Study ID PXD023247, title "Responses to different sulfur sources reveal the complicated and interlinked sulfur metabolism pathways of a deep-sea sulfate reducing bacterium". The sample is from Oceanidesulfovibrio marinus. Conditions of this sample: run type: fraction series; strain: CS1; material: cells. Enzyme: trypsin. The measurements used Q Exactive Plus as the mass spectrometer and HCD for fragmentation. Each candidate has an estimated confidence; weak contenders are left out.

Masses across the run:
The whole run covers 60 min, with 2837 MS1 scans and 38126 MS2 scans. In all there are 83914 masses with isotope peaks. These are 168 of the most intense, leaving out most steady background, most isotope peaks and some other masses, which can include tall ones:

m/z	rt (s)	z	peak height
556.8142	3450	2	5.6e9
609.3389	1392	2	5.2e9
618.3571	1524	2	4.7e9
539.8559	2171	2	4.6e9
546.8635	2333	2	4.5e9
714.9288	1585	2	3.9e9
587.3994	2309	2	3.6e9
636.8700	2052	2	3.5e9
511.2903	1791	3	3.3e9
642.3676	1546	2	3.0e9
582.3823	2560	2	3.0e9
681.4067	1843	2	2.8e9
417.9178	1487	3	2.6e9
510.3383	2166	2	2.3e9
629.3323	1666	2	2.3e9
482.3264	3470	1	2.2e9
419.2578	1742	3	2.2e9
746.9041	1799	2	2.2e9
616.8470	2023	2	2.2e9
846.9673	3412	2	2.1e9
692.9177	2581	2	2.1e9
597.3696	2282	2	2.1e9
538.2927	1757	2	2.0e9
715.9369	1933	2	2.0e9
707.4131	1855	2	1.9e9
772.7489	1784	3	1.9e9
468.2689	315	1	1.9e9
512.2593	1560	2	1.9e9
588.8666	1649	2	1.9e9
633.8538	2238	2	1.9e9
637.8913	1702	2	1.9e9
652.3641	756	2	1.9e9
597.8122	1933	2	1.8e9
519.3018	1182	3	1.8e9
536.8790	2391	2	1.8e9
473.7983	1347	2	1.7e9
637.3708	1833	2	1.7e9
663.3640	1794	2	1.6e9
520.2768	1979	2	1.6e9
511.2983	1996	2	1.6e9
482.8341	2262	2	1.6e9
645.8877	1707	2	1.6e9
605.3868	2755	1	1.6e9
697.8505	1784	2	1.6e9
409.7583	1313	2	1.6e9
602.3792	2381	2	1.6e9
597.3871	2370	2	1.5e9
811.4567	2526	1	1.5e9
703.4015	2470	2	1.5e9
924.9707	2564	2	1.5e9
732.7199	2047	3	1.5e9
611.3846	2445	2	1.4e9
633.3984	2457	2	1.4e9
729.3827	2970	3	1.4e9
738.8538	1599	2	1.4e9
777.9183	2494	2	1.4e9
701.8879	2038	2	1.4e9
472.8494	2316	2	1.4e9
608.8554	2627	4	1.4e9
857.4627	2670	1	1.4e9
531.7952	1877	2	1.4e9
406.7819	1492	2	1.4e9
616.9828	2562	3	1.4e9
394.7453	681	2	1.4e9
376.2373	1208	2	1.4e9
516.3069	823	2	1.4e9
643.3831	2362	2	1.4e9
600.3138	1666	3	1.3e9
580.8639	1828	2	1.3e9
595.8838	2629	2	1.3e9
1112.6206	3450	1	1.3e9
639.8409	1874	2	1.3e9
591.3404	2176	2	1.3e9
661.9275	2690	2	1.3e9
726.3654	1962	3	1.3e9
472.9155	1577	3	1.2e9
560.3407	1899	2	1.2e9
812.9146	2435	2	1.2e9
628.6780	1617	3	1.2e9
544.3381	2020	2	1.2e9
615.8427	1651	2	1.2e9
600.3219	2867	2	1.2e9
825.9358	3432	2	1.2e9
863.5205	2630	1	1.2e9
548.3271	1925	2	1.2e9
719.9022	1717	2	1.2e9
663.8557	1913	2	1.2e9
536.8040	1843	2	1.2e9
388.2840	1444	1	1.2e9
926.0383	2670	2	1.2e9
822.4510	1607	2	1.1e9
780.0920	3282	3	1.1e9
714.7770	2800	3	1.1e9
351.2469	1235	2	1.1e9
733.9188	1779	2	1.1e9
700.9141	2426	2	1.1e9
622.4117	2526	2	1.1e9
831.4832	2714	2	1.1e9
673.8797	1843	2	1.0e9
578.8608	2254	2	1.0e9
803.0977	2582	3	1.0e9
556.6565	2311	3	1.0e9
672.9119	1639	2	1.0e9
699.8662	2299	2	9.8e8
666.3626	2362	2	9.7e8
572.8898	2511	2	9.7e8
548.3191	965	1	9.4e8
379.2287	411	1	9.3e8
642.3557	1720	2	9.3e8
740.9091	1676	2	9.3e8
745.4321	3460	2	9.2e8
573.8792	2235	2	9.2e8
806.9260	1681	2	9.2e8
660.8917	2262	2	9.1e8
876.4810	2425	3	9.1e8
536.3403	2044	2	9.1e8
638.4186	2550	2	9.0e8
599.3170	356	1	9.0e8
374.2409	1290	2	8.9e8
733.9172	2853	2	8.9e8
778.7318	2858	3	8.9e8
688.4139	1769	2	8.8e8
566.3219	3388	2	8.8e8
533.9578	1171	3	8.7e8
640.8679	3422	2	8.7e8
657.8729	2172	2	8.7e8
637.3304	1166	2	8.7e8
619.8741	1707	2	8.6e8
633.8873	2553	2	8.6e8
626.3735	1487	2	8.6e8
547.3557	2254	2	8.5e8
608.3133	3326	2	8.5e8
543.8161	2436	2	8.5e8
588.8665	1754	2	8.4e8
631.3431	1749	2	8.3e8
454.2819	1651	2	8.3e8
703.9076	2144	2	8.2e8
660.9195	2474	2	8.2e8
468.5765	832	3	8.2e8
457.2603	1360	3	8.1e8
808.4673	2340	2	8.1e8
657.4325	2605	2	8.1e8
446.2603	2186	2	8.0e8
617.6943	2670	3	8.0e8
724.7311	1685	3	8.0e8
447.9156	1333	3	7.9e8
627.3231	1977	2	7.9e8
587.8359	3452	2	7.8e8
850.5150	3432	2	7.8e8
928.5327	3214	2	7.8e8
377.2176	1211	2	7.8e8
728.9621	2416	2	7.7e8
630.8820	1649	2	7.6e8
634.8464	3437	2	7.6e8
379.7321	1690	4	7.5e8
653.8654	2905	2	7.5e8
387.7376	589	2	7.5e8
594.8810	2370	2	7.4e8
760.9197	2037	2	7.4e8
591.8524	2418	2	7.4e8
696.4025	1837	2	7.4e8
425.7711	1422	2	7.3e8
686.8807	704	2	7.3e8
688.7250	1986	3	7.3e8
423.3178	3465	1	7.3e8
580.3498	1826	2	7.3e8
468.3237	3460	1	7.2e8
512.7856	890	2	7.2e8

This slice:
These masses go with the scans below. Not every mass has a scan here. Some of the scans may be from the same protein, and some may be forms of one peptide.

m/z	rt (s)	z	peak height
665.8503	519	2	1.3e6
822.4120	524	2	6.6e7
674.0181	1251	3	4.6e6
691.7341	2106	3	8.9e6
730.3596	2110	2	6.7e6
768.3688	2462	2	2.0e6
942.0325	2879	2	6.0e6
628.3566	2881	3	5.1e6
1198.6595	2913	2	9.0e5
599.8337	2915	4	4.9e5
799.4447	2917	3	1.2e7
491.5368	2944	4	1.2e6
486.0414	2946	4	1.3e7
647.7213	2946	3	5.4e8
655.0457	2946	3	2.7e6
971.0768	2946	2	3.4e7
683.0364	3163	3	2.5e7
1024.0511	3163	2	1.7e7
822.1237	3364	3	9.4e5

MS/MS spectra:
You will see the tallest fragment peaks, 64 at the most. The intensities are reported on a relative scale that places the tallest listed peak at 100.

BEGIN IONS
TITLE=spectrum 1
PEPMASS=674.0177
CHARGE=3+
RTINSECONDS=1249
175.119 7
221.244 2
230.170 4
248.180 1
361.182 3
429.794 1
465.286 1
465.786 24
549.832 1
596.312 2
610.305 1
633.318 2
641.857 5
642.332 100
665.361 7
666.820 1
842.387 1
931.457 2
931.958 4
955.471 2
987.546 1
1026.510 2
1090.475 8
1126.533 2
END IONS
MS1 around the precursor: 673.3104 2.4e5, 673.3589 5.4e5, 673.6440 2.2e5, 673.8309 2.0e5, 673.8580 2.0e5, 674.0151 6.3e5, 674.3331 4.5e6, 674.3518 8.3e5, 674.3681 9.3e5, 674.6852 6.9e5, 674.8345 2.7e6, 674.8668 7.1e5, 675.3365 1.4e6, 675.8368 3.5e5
Putative peptide: (tmt)-VEK(tmt)DPAC(cam)EGGAC(cam)LR
Assignment confidence: 0.90
Fragment assignments: y1 175.119, tag ion 230.170, b4^2+ 465.786, b6^2+ 549.832, y6 633.318, y10 1090.475

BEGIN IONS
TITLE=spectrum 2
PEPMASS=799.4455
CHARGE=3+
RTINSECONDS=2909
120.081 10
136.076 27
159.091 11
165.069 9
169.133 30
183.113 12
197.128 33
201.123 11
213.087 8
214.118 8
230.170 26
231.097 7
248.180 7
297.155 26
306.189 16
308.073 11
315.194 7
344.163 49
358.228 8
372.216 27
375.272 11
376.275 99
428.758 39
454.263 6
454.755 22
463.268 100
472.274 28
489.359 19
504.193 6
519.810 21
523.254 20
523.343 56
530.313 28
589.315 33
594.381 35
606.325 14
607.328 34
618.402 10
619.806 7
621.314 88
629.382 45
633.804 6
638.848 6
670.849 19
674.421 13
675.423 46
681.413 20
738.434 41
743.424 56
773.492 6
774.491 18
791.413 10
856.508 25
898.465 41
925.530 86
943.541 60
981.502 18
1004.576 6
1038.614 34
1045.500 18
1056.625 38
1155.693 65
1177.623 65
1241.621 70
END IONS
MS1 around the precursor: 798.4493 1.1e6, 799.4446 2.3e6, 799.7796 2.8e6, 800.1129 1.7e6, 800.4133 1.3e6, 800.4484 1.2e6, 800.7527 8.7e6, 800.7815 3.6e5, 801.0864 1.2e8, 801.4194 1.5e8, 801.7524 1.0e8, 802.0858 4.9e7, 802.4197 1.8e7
Putative peptide: (tmt)-QATVNLSIVPVM(ox)C(cam)GSAFK(tmt)
Assignment confidence: 0.99
Fragment assignments: immonium F 120.081, int VP-CO 169.133, int TV-H2O 183.113, int VP 197.128, int TV 201.123, int VN 214.118, tag ion 230.170, int M(ox)C(cam) 308.073, int PVM(ox) 344.163, b1 358.228, y1 376.275, int PVM(ox)C(cam) 504.193, y7^2+ 523.254, y2 523.343, b3 530.313, y9-CH4SO^2+ 589.315, y3 594.381, y9^2+ 621.314, b4 629.382, y10-CH4SO^2+ 638.848, y10^2+ 670.849, y4 681.413, y5 738.434, b5 743.424, b6 856.508, y6 898.465, b7-H2O 925.530, b7 943.541, y7-CH4SO 981.502, b8-H2O 1038.614, y7 1045.500, b8 1056.625, b9 1155.693, y9-CH4SO 1177.623, y9 1241.621

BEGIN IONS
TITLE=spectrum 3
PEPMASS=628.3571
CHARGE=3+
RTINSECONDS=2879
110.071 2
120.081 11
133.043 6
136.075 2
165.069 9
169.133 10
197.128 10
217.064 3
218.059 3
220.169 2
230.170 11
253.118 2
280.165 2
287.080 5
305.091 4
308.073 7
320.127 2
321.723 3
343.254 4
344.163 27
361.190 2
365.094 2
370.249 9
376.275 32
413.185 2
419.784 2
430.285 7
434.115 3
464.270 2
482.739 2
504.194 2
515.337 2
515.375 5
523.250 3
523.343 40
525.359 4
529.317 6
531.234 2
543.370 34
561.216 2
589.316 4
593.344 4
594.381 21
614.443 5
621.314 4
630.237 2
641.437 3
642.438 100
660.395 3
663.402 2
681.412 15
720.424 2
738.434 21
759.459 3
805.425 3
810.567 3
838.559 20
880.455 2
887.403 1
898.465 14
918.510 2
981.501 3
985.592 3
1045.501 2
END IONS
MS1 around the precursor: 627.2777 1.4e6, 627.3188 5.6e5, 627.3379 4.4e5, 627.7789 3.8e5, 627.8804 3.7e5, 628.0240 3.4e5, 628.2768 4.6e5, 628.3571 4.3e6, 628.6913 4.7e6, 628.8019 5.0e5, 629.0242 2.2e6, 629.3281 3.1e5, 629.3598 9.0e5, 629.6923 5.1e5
Compared with scan 2, this peptide measures about 513.27 Da lighter. Shared peaks include that scan's y2, y3, y4, y5, y6, y7, y7^2+ and y9^2+. Moved by the same mass: scan 2's b7 to 430.285 (b2 here), b8 to 543.370 (b3 here), b9 to 642.438 (b4 here).
Putative peptide: (tmt)-LSIVPVM(ox)C(cam)GSAFK(tmt)
Assignment confidence: 0.99
Fragment assignments: immonium F 120.081, immonium C(cam) 133.043, int VP-CO 169.133, int VP 197.128, int C(cam)G 218.059, tag ion 230.170, int C(cam)GS-H2O 287.080, int C(cam)GS 305.091, int M(ox)C(cam) 308.073, b1 343.254, int PVM(ox) 344.163, int M(ox)C(cam)G 365.094, y1 376.275, b2 430.285, int PVM(ox)C(cam) 504.194, a3 515.375, y7^2+ 523.250, y2 523.343, b3-H2O 525.359, b3 543.370, int PVM(ox)C(cam)G 561.216, y9-CH4SO^2+ 589.316, y3 594.381, a4 614.443, y9^2+ 621.314, b4 642.438, y4-H2O 663.402, y4 681.412, y5-H2O 720.424, y5 738.434, a6 810.567, b6 838.559, y6-H2O 880.455, y6 898.465, y7-CH4SO 981.501, b7 985.592, y7 1045.501

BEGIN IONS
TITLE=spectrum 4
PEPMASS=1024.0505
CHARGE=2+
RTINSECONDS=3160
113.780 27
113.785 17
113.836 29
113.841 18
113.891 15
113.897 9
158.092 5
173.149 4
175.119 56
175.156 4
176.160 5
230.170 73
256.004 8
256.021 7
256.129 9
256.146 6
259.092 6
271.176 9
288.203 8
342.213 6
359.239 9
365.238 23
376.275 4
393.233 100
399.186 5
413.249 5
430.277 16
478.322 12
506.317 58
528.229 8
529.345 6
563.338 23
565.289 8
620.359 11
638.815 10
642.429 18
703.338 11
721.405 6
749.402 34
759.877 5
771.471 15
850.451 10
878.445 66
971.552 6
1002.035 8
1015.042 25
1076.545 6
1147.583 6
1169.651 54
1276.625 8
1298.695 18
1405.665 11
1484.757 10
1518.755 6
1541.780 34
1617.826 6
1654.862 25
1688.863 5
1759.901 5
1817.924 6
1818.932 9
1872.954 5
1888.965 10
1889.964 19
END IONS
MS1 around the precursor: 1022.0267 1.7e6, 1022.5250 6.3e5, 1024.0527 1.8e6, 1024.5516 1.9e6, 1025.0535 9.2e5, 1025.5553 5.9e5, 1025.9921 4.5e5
Putative peptide: (tmt)-YLGGEEPTAEELVAALR
Assignment confidence: 0.99
Fragment assignments: y1-NH3 158.092, y1 175.119, tag ion 230.170, int EE 259.092, y2-NH3 271.176, y2 288.203, y3-NH3 342.213, y3 359.239, a1 365.238, b1 393.233, int EPTA 399.186, y4-NH3 413.249, y4 430.277, a2 478.322, b2 506.317, int PTAEE 528.229, y5 529.345, b3 563.338, b4 620.359, y6 642.429, a5 721.405, b5 749.402, y7 771.471, a6 850.451, b6 878.445, y9 971.552, parent-H2O^2+ 1015.042, b8 1076.545, b9 1147.583, y11 1169.651, b10 1276.625, y12 1298.695, b11 1405.665, y14 1484.757, b12 1518.755, y15 1541.780, b13 1617.826, y16 1654.862, b14 1688.863, b15 1759.901

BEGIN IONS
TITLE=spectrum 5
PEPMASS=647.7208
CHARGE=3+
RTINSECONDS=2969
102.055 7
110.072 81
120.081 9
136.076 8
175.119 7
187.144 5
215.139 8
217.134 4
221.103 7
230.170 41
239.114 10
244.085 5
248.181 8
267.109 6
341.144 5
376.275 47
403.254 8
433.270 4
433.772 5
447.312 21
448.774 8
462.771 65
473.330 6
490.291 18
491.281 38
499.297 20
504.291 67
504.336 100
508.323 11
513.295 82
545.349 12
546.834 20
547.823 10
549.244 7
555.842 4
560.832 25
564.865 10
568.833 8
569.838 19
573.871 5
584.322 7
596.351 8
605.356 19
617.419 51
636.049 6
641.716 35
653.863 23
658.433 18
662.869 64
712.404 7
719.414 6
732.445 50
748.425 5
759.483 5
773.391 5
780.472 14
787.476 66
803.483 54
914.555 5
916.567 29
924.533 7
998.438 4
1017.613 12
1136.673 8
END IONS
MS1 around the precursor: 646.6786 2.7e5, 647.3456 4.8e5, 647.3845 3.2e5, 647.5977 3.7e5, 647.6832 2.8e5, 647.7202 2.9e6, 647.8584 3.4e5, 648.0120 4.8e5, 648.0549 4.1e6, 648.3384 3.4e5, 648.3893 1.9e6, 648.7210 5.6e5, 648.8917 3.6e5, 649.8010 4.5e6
Putative peptide: (tmt)-TTLLEHTLADLGAK(tmt)
Assignment confidence: 0.99
Fragment assignments: immonium E 102.055, immonium H 110.072, int TL-CO 187.144, int TL 215.139, int HT-H2O 221.103, tag ion 230.170, int HT 239.114, int EH 267.109, y1 376.275, y2 447.312, b6^2+ 462.771, b7-H2O^2+ 504.291, y3 504.336, b7^2+ 513.295, b3 545.349, b8-H2O^2+ 560.832, y9-H2O^2+ 568.833, b8^2+ 569.838, b9-H2O^2+ 596.351, b9^2+ 605.356, y4 617.419, parent-H2O^3+ 641.716, b10-H2O^2+ 653.863, b4 658.433, b10^2+ 662.869, b11^2+ 719.414, y5 732.445, a5 759.483, b5 787.476, y6 803.483, y7 916.567, b6 924.533, y8 1017.613

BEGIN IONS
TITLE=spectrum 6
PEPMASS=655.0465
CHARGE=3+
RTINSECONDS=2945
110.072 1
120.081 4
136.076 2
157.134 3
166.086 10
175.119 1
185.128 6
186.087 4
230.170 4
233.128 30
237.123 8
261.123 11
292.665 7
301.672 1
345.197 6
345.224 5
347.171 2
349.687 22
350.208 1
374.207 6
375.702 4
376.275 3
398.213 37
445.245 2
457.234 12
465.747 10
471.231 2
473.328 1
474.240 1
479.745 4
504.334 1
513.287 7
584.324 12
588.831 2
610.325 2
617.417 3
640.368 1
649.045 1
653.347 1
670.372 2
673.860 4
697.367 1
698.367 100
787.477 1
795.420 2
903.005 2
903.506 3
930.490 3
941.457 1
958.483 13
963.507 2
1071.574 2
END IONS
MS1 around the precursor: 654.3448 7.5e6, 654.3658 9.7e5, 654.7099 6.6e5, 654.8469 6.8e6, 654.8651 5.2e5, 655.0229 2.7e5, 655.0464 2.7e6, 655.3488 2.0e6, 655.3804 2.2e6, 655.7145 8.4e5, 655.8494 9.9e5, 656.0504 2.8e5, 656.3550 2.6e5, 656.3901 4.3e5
Putative peptide: (tmt)-TTLLEHTLADLGAK(tmt) with a sodium ion in place of a proton (+21.982 Da); the site is not settled
Assignment confidence: 0.40
Fragment assignments: immonium H 110.072, tag ion 230.170, y1 376.275, y3 504.334, y9^2+ 588.831, y4 617.417, parent-H2O^3+ 649.045, y10^2+ 653.347, b10^2+ 673.860, b5 787.477

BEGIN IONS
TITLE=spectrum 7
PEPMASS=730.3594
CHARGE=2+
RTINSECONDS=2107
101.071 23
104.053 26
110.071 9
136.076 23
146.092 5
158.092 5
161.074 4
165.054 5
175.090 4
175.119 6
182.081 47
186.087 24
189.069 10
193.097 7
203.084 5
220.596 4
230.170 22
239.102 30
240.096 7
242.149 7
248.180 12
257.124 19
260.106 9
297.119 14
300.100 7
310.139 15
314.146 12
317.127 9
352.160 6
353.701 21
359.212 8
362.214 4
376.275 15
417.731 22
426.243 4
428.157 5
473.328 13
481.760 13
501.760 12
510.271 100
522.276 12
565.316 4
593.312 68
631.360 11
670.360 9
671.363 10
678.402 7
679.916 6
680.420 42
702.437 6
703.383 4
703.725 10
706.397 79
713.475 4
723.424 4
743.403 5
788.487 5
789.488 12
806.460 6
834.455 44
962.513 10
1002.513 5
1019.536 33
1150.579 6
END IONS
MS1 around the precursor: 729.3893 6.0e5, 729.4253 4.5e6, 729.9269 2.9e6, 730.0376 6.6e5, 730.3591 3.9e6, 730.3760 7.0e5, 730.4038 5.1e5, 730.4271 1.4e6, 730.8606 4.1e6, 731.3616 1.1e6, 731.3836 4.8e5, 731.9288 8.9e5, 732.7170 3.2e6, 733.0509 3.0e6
Putative peptide: (tmt)-EYAIQQGMAGY
Assignment confidence: 0.99
Fragment assignments: immonium Q 101.071, immonium M 104.053, immonium Y 136.076, int QG-CO 158.092, int GM-CO 161.074, int MA-CO 175.090, y1 182.081, int QG 186.087, int GM 189.069, int MA 203.084, tag ion 230.170, y2 239.102, int IQ 242.149, int QQ 257.124, int GMA 260.106, y3 310.139, int QQG 314.146, int QGM 317.127, b1 359.212, b2 522.276, a3 565.316, b3 593.312, a4 678.402, b4 706.397, a5 806.460, b5 834.455, b6 962.513, b7-NH3 1002.513, b7 1019.536, b8 1150.579

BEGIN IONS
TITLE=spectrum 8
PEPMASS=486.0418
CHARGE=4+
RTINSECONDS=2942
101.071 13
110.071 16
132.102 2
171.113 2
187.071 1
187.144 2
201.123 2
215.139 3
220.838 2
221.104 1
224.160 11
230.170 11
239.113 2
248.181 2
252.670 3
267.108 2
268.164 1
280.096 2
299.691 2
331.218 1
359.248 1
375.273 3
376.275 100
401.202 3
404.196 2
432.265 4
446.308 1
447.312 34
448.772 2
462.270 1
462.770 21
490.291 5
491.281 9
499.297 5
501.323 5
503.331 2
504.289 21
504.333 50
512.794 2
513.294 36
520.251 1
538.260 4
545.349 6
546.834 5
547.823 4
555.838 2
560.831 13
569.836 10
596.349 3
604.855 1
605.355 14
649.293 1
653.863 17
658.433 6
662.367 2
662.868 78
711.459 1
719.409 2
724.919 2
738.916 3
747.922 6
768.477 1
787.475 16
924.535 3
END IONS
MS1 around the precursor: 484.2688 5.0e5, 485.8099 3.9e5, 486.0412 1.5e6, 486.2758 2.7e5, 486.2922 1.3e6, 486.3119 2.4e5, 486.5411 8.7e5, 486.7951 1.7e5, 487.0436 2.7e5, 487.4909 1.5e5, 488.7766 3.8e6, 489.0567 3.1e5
Same neutral mass as scan 5, in a different charge state and at about the same time. Shared peaks include scan 5's b7^2+, b8^2+, b9^2+, b10^2+, b11^2+, y1, y2 and y3.
Putative peptide: (tmt)-TTLLEHTLADLGAK(tmt)
Assignment confidence: 0.99
Fragment assignments: immonium H 110.071, int LG 171.113, int AD 187.071, int TL-CO 187.144, int TL 215.139, int HT-H2O 221.104, y2^2+ 224.160, tag ion 230.170, int HT 239.113, y3^2+ 252.670, int EH 267.108, b1 331.218, y1-NH3 359.248, y1 376.275, int TLAD 401.202, b2 432.265, y2 447.312, b6^2+ 462.770, b7-H2O^2+ 504.289, y3 504.333, b7^2+ 513.294, b3 545.349, b8-H2O^2+ 560.831, b8^2+ 569.836, b9-H2O^2+ 596.349, b9^2+ 605.355, b10-H2O^2+ 653.863, b4 658.433, b10^2+ 662.868, b11^2+ 719.409, b12-H2O^2+ 738.916, b12^2+ 747.922, b5 787.475, b6 924.535

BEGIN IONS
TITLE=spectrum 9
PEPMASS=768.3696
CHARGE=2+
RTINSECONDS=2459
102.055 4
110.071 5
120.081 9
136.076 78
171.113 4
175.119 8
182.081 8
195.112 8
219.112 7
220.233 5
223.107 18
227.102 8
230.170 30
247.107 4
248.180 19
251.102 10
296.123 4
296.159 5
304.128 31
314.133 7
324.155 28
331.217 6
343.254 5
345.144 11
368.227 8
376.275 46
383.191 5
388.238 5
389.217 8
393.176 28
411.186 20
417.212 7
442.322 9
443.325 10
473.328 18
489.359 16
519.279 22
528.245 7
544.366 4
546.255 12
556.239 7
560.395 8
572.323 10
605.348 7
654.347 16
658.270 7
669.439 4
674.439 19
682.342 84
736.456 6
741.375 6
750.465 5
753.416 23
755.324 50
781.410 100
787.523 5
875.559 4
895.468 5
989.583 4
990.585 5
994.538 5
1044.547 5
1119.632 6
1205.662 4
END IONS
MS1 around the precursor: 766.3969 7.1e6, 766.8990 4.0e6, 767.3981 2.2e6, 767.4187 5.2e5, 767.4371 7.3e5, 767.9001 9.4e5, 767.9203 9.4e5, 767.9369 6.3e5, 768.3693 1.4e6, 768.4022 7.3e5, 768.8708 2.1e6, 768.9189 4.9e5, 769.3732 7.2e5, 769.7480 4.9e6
Putative peptide: (tmt)-GTMYVPPESYY
Assignment confidence: 0.99
Fragment assignments: immonium E 102.055, immonium Y 136.076, y1 182.081, tag ion 230.170, int PES-H2O 296.123, int PES 314.133, int PPE 324.155, y2 345.144, b2 388.238, int PPES 411.186, b3 519.279, a4 654.347, y5 658.270, b4 682.342, a5 753.416, y6 755.324, b5 781.410

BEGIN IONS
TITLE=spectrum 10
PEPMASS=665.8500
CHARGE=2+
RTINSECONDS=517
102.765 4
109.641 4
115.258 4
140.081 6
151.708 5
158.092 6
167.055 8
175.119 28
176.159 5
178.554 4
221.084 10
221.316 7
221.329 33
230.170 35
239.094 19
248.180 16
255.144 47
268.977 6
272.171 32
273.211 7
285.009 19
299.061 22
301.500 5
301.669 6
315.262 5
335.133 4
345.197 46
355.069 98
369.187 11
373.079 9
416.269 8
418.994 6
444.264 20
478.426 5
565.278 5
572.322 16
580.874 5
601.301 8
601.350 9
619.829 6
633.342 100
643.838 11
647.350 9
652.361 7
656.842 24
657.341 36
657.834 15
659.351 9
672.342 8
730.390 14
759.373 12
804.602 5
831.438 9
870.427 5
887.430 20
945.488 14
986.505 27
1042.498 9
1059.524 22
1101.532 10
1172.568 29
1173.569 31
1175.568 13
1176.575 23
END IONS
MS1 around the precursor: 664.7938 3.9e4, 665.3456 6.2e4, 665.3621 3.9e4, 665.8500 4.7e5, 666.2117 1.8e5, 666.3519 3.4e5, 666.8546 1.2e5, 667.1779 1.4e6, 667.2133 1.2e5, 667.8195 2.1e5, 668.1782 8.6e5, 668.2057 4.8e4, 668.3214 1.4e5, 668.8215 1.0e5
Putative peptide: (tmt)-DVQSATNNPR
Assignment confidence: 0.99
Fragment assignments: y1-NH3 158.092, y1 175.119, tag ion 230.170, y2-NH3 255.144, y2 272.171, b1 345.197, y3-NH3 369.187, a2 416.269, b2 444.264, b3 572.322, y5 601.301, parent-H2O^2+ 656.842, parent-NH3^2+ 657.341, b4 659.351, y6 672.342, b5 730.390, y7 759.373, b6 831.438, y8 887.430, b7 945.488, y9 986.505, b8-NH3 1042.498, b8 1059.524

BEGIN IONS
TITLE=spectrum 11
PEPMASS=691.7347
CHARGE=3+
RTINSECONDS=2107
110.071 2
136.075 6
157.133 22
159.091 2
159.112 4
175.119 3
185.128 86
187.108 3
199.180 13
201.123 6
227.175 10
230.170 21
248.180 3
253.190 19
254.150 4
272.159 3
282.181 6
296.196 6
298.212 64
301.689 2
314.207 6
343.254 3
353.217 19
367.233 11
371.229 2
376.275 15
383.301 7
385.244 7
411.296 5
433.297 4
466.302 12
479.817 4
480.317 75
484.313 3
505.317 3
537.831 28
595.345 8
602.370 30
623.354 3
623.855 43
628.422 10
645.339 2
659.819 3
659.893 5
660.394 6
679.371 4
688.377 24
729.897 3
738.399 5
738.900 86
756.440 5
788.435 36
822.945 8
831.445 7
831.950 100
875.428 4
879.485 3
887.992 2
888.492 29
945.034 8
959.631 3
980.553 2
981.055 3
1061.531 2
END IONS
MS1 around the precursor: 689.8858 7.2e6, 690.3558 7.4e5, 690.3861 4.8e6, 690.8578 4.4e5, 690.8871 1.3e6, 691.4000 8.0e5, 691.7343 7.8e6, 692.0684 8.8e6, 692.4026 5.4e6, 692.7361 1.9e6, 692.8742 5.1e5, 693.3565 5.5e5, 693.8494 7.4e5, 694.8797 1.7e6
Putative peptide: IALLSVTEGDDK(tmt)PEK(tmt)
Assignment confidence: 0.99
Fragment assignments: a2 157.133, int SV-CO 159.112, b2 185.128, int SV 187.108, int LL-CO 199.180, int LS 201.123, int LL 227.175, tag ion 230.170, int LLS-H2O 296.196, b3 298.212, y3^2+ 301.689, int LLS 314.207, y1 376.275, a4 383.301, int ALLS 385.244, b4 411.296, y4^2+ 480.317, y2 505.317, y5^2+ 537.831, y6^2+ 595.345, y3 602.370, y7^2+ 623.855, int GDDK(tmt) 645.339, y8-H2O^2+ 679.371, y8^2+ 688.377, y9-H2O^2+ 729.897, y9^2+ 738.900, y10^2+ 788.435, y11-H2O^2+ 822.945, y11^2+ 831.950, y12-H2O^2+ 879.485, y12^2+ 888.492, y13^2+ 945.034, y4 959.631, y14^2+ 980.553, y14^2+ 13C 981.055

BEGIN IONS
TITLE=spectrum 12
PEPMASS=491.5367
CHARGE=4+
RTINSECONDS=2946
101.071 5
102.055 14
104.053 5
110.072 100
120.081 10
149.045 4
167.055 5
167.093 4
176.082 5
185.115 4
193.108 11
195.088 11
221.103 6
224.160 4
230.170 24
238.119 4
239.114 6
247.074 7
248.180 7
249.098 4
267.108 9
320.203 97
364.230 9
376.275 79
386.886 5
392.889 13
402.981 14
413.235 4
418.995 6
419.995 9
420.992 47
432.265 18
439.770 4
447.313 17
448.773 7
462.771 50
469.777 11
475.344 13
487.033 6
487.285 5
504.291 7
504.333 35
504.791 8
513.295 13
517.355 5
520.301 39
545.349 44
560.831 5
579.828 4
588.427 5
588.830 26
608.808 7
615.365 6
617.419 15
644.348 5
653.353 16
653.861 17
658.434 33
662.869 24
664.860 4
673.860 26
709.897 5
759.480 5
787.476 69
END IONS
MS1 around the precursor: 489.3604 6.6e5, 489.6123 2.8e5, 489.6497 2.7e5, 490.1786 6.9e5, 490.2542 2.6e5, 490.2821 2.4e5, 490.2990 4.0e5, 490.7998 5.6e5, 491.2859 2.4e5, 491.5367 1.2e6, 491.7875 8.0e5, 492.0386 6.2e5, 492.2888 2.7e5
Against scan 5, the neutral mass is about 21.98 Da heavier. The peaks in common include that scan's b4, b5, b6^2+, b7^2+, y1, y2, y3 and y4. Moved by the same mass, divided by the ion's charge: that scan's b10^2+ to 673.860.
Putative peptide: (tmt)-TTLLEHTLADLGAK(tmt) and a sodium ion in place of a proton (+21.982 Da), position not fixed by the fragments
Assignment confidence: 0.90
Fragment assignments: immonium E 102.055, immonium H 110.072, int HT-H2O 221.103, y2^2+ 224.160, tag ion 230.170, int HT 239.114, int EH-H2O 249.098, int EH 267.108, y1 376.275, y9^3+ 392.889, y6^2+ 413.235, b2 432.265, y2 447.313, b6^2+ 462.771, y7^2+ 469.777, parent-H2O^4+ 487.033, parent-NH3^4+ 487.285, b7-H2O^2+ 504.291, y3 504.333, b7-H2O^2+ 13C 504.791, b7^2+ 513.295, a3 517.355, y8^2+ 520.301, b3 545.349, b8-H2O^2+ 560.831, y9-H2O^2+ 579.828, y9^2+ 588.830, y4 617.419, y10-H2O^2+ 644.348, y10^2+ 653.353, b4 658.434, b10-H2O^2+ 664.860, b10^2+ 673.860, y11^2+ 709.897, a5 759.480, b5 787.476

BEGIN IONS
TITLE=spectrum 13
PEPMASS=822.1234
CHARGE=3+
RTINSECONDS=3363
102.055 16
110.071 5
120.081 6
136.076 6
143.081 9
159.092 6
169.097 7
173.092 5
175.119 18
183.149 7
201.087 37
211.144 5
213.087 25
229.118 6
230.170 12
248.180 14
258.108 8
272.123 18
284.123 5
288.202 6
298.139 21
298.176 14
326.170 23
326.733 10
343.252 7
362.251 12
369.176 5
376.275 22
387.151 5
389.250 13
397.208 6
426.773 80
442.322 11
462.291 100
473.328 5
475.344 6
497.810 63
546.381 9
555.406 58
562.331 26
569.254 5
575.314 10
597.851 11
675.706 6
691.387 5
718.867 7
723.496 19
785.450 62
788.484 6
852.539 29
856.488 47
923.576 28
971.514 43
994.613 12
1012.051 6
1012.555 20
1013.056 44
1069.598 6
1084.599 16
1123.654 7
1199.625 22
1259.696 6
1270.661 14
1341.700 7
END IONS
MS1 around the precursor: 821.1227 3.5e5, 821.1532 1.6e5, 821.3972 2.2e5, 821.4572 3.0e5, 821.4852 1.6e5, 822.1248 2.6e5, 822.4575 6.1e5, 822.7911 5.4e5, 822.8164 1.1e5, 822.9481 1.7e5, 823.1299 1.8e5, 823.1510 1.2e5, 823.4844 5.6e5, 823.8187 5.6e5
Putative peptide: (tmt)-LVLPAEAAEAADLDAPIGETLR
Assignment confidence: 0.99
Fragment assignments: immonium E 102.055, y1 175.119, tag ion 230.170, int AAD 258.108, int AEA 272.123, int DAP 284.123, y2 288.202, int PAE 298.139, b1 343.252, int PAEA 369.176, int EAAD 387.151, y3 389.250, int LDAP 397.208, b2 442.322, b3 555.406, int PAEAAE 569.254, y5 575.314, b5 723.496, y7 785.450, b6 852.539, y8 856.488, b7 923.576, y9 971.514, b8 994.613, y10 1084.599, b9 1123.654, y11 1199.625, y12 1270.661, y13 1341.700

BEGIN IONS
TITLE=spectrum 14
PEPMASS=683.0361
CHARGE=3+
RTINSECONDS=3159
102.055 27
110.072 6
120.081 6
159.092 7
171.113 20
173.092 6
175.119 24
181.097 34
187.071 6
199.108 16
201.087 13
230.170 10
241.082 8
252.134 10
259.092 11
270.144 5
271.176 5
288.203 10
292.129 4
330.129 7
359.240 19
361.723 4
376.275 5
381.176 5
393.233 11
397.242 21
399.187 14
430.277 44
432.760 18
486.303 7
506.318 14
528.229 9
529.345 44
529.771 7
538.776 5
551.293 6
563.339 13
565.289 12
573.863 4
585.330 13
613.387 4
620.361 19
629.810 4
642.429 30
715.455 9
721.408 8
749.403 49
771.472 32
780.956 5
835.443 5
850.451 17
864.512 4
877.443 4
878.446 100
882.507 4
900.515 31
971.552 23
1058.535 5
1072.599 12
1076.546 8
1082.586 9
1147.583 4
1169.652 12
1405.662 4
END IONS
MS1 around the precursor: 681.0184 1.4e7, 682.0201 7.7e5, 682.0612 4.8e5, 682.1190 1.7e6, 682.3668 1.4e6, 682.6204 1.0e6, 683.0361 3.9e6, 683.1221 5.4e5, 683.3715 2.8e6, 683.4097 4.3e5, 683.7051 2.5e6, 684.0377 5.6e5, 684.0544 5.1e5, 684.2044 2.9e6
The same neutral mass as scan 4, in a different charge state and at about the same time. Recurring here: scan 4's y2, y3, y4, y5, y6, y7, y9 and y11.
Putative peptide: (tmt)-YLGGEEPTAEELVAALR
Assignment confidence: 0.99
Fragment assignments: immonium E 102.055, int LG 171.113, int TA 173.092, y1 175.119, int PT-H2O 181.097, int GE 187.071, int PT 199.108, int AE 201.087, tag ion 230.170, int EE-H2O 241.082, int PTA-H2O 252.134, int EE 259.092, int PTA 270.144, y2-NH3 271.176, y2 288.203, int AEE 330.129, y3 359.240, b1 393.233, int EPTA 399.187, y4 430.277, b2 506.318, int PTAEE 528.229, y5 529.345, b3 563.339, y11^2+ 585.330, b4 620.361, y6 642.429, a5 721.408, b5 749.403, y7 771.472, a6 850.451, b6 878.446, y8-H2O 882.507, y8 900.515, y9 971.552, b8-H2O 1058.535, y10 1072.599, b8 1076.546, b9 1147.583, y11 1169.652, b11 1405.662

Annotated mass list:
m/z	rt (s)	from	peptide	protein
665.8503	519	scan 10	(tmt)-DVQSATNNPR	LPP20 lipoprotein (A0A6P1ZJK7)
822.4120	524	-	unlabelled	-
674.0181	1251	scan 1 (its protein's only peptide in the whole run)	(tmt)-VEK(tmt)DPAC(cam)EGGAC(cam)LR	CBM-cenC domain-containing protein (A0A6P1ZHL1) (rests on one peptide)
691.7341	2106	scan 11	IALLSVTEGDDK(tmt)PEK(tmt)	hypB
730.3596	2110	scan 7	(tmt)-EYAIQQGMAGY	LPP20 lipoprotein (A0A6P1ZJK7)
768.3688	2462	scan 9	(tmt)-GTMYVPPESYY	glpX
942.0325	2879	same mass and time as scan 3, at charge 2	(tmt)-LSIVPVM(ox)C(cam)GSAFK(tmt)	fusA
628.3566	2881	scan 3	(tmt)-LSIVPVM(ox)C(cam)GSAFK(tmt)	fusA
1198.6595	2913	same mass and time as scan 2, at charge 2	(tmt)-QATVNLSIVPVM(ox)C(cam)GSAFK(tmt)	fusA
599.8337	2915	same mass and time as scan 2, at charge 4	(tmt)-QATVNLSIVPVM(ox)C(cam)GSAFK(tmt)	fusA
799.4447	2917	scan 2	(tmt)-QATVNLSIVPVM(ox)C(cam)GSAFK(tmt)	fusA
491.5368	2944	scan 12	(tmt)-TTLLEHTLADLGAK(tmt), carrying a sodium ion in place of a proton (+21.982 Da) at an undetermined site	hypB
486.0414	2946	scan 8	(tmt)-TTLLEHTLADLGAK(tmt)	hypB
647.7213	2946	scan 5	(tmt)-TTLLEHTLADLGAK(tmt)	hypB
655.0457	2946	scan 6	(tmt)-TTLLEHTLADLGAK(tmt), carrying a sodium ion in place of a proton (+21.982 Da) at an undetermined site (only a guess)	hypB, if the peptide is right
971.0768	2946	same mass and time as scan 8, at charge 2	(tmt)-TTLLEHTLADLGAK(tmt)	hypB
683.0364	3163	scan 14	(tmt)-YLGGEEPTAEELVAALR	fusA
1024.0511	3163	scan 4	(tmt)-YLGGEEPTAEELVAALR	fusA
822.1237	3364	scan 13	(tmt)-LVLPAEAAEAADLDAPIGETLR	glpX

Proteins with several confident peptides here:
- Scans 2, 3, 4 and 14: 3 peptides of Elongation factor G (fusA, A0A6P1ZH09). These scans cover residues 230-264 of its 693 residues.
- Scans 5, 8, 11 and 12: 2 peptides of Hydrogenase accessory protein HypB (hypB, A0A6P1ZDI0). These scans cover residues 43-56 and 135-149 of its 221 residues. Scan 6 may belong here too.
- Scans 7 and 10: 2 peptides of LPP20 lipoprotein (DQK91_11990, A0A6P1ZJK7). These scans cover residues 228-238 and 241-250 of its 301 residues.
- Scans 9 and 13: 2 peptides of Fructose-1,6-bisphosphatase (glpX, A0A6P1ZMW9). These scans cover residues 113-123 and 127-148 of its 327 residues.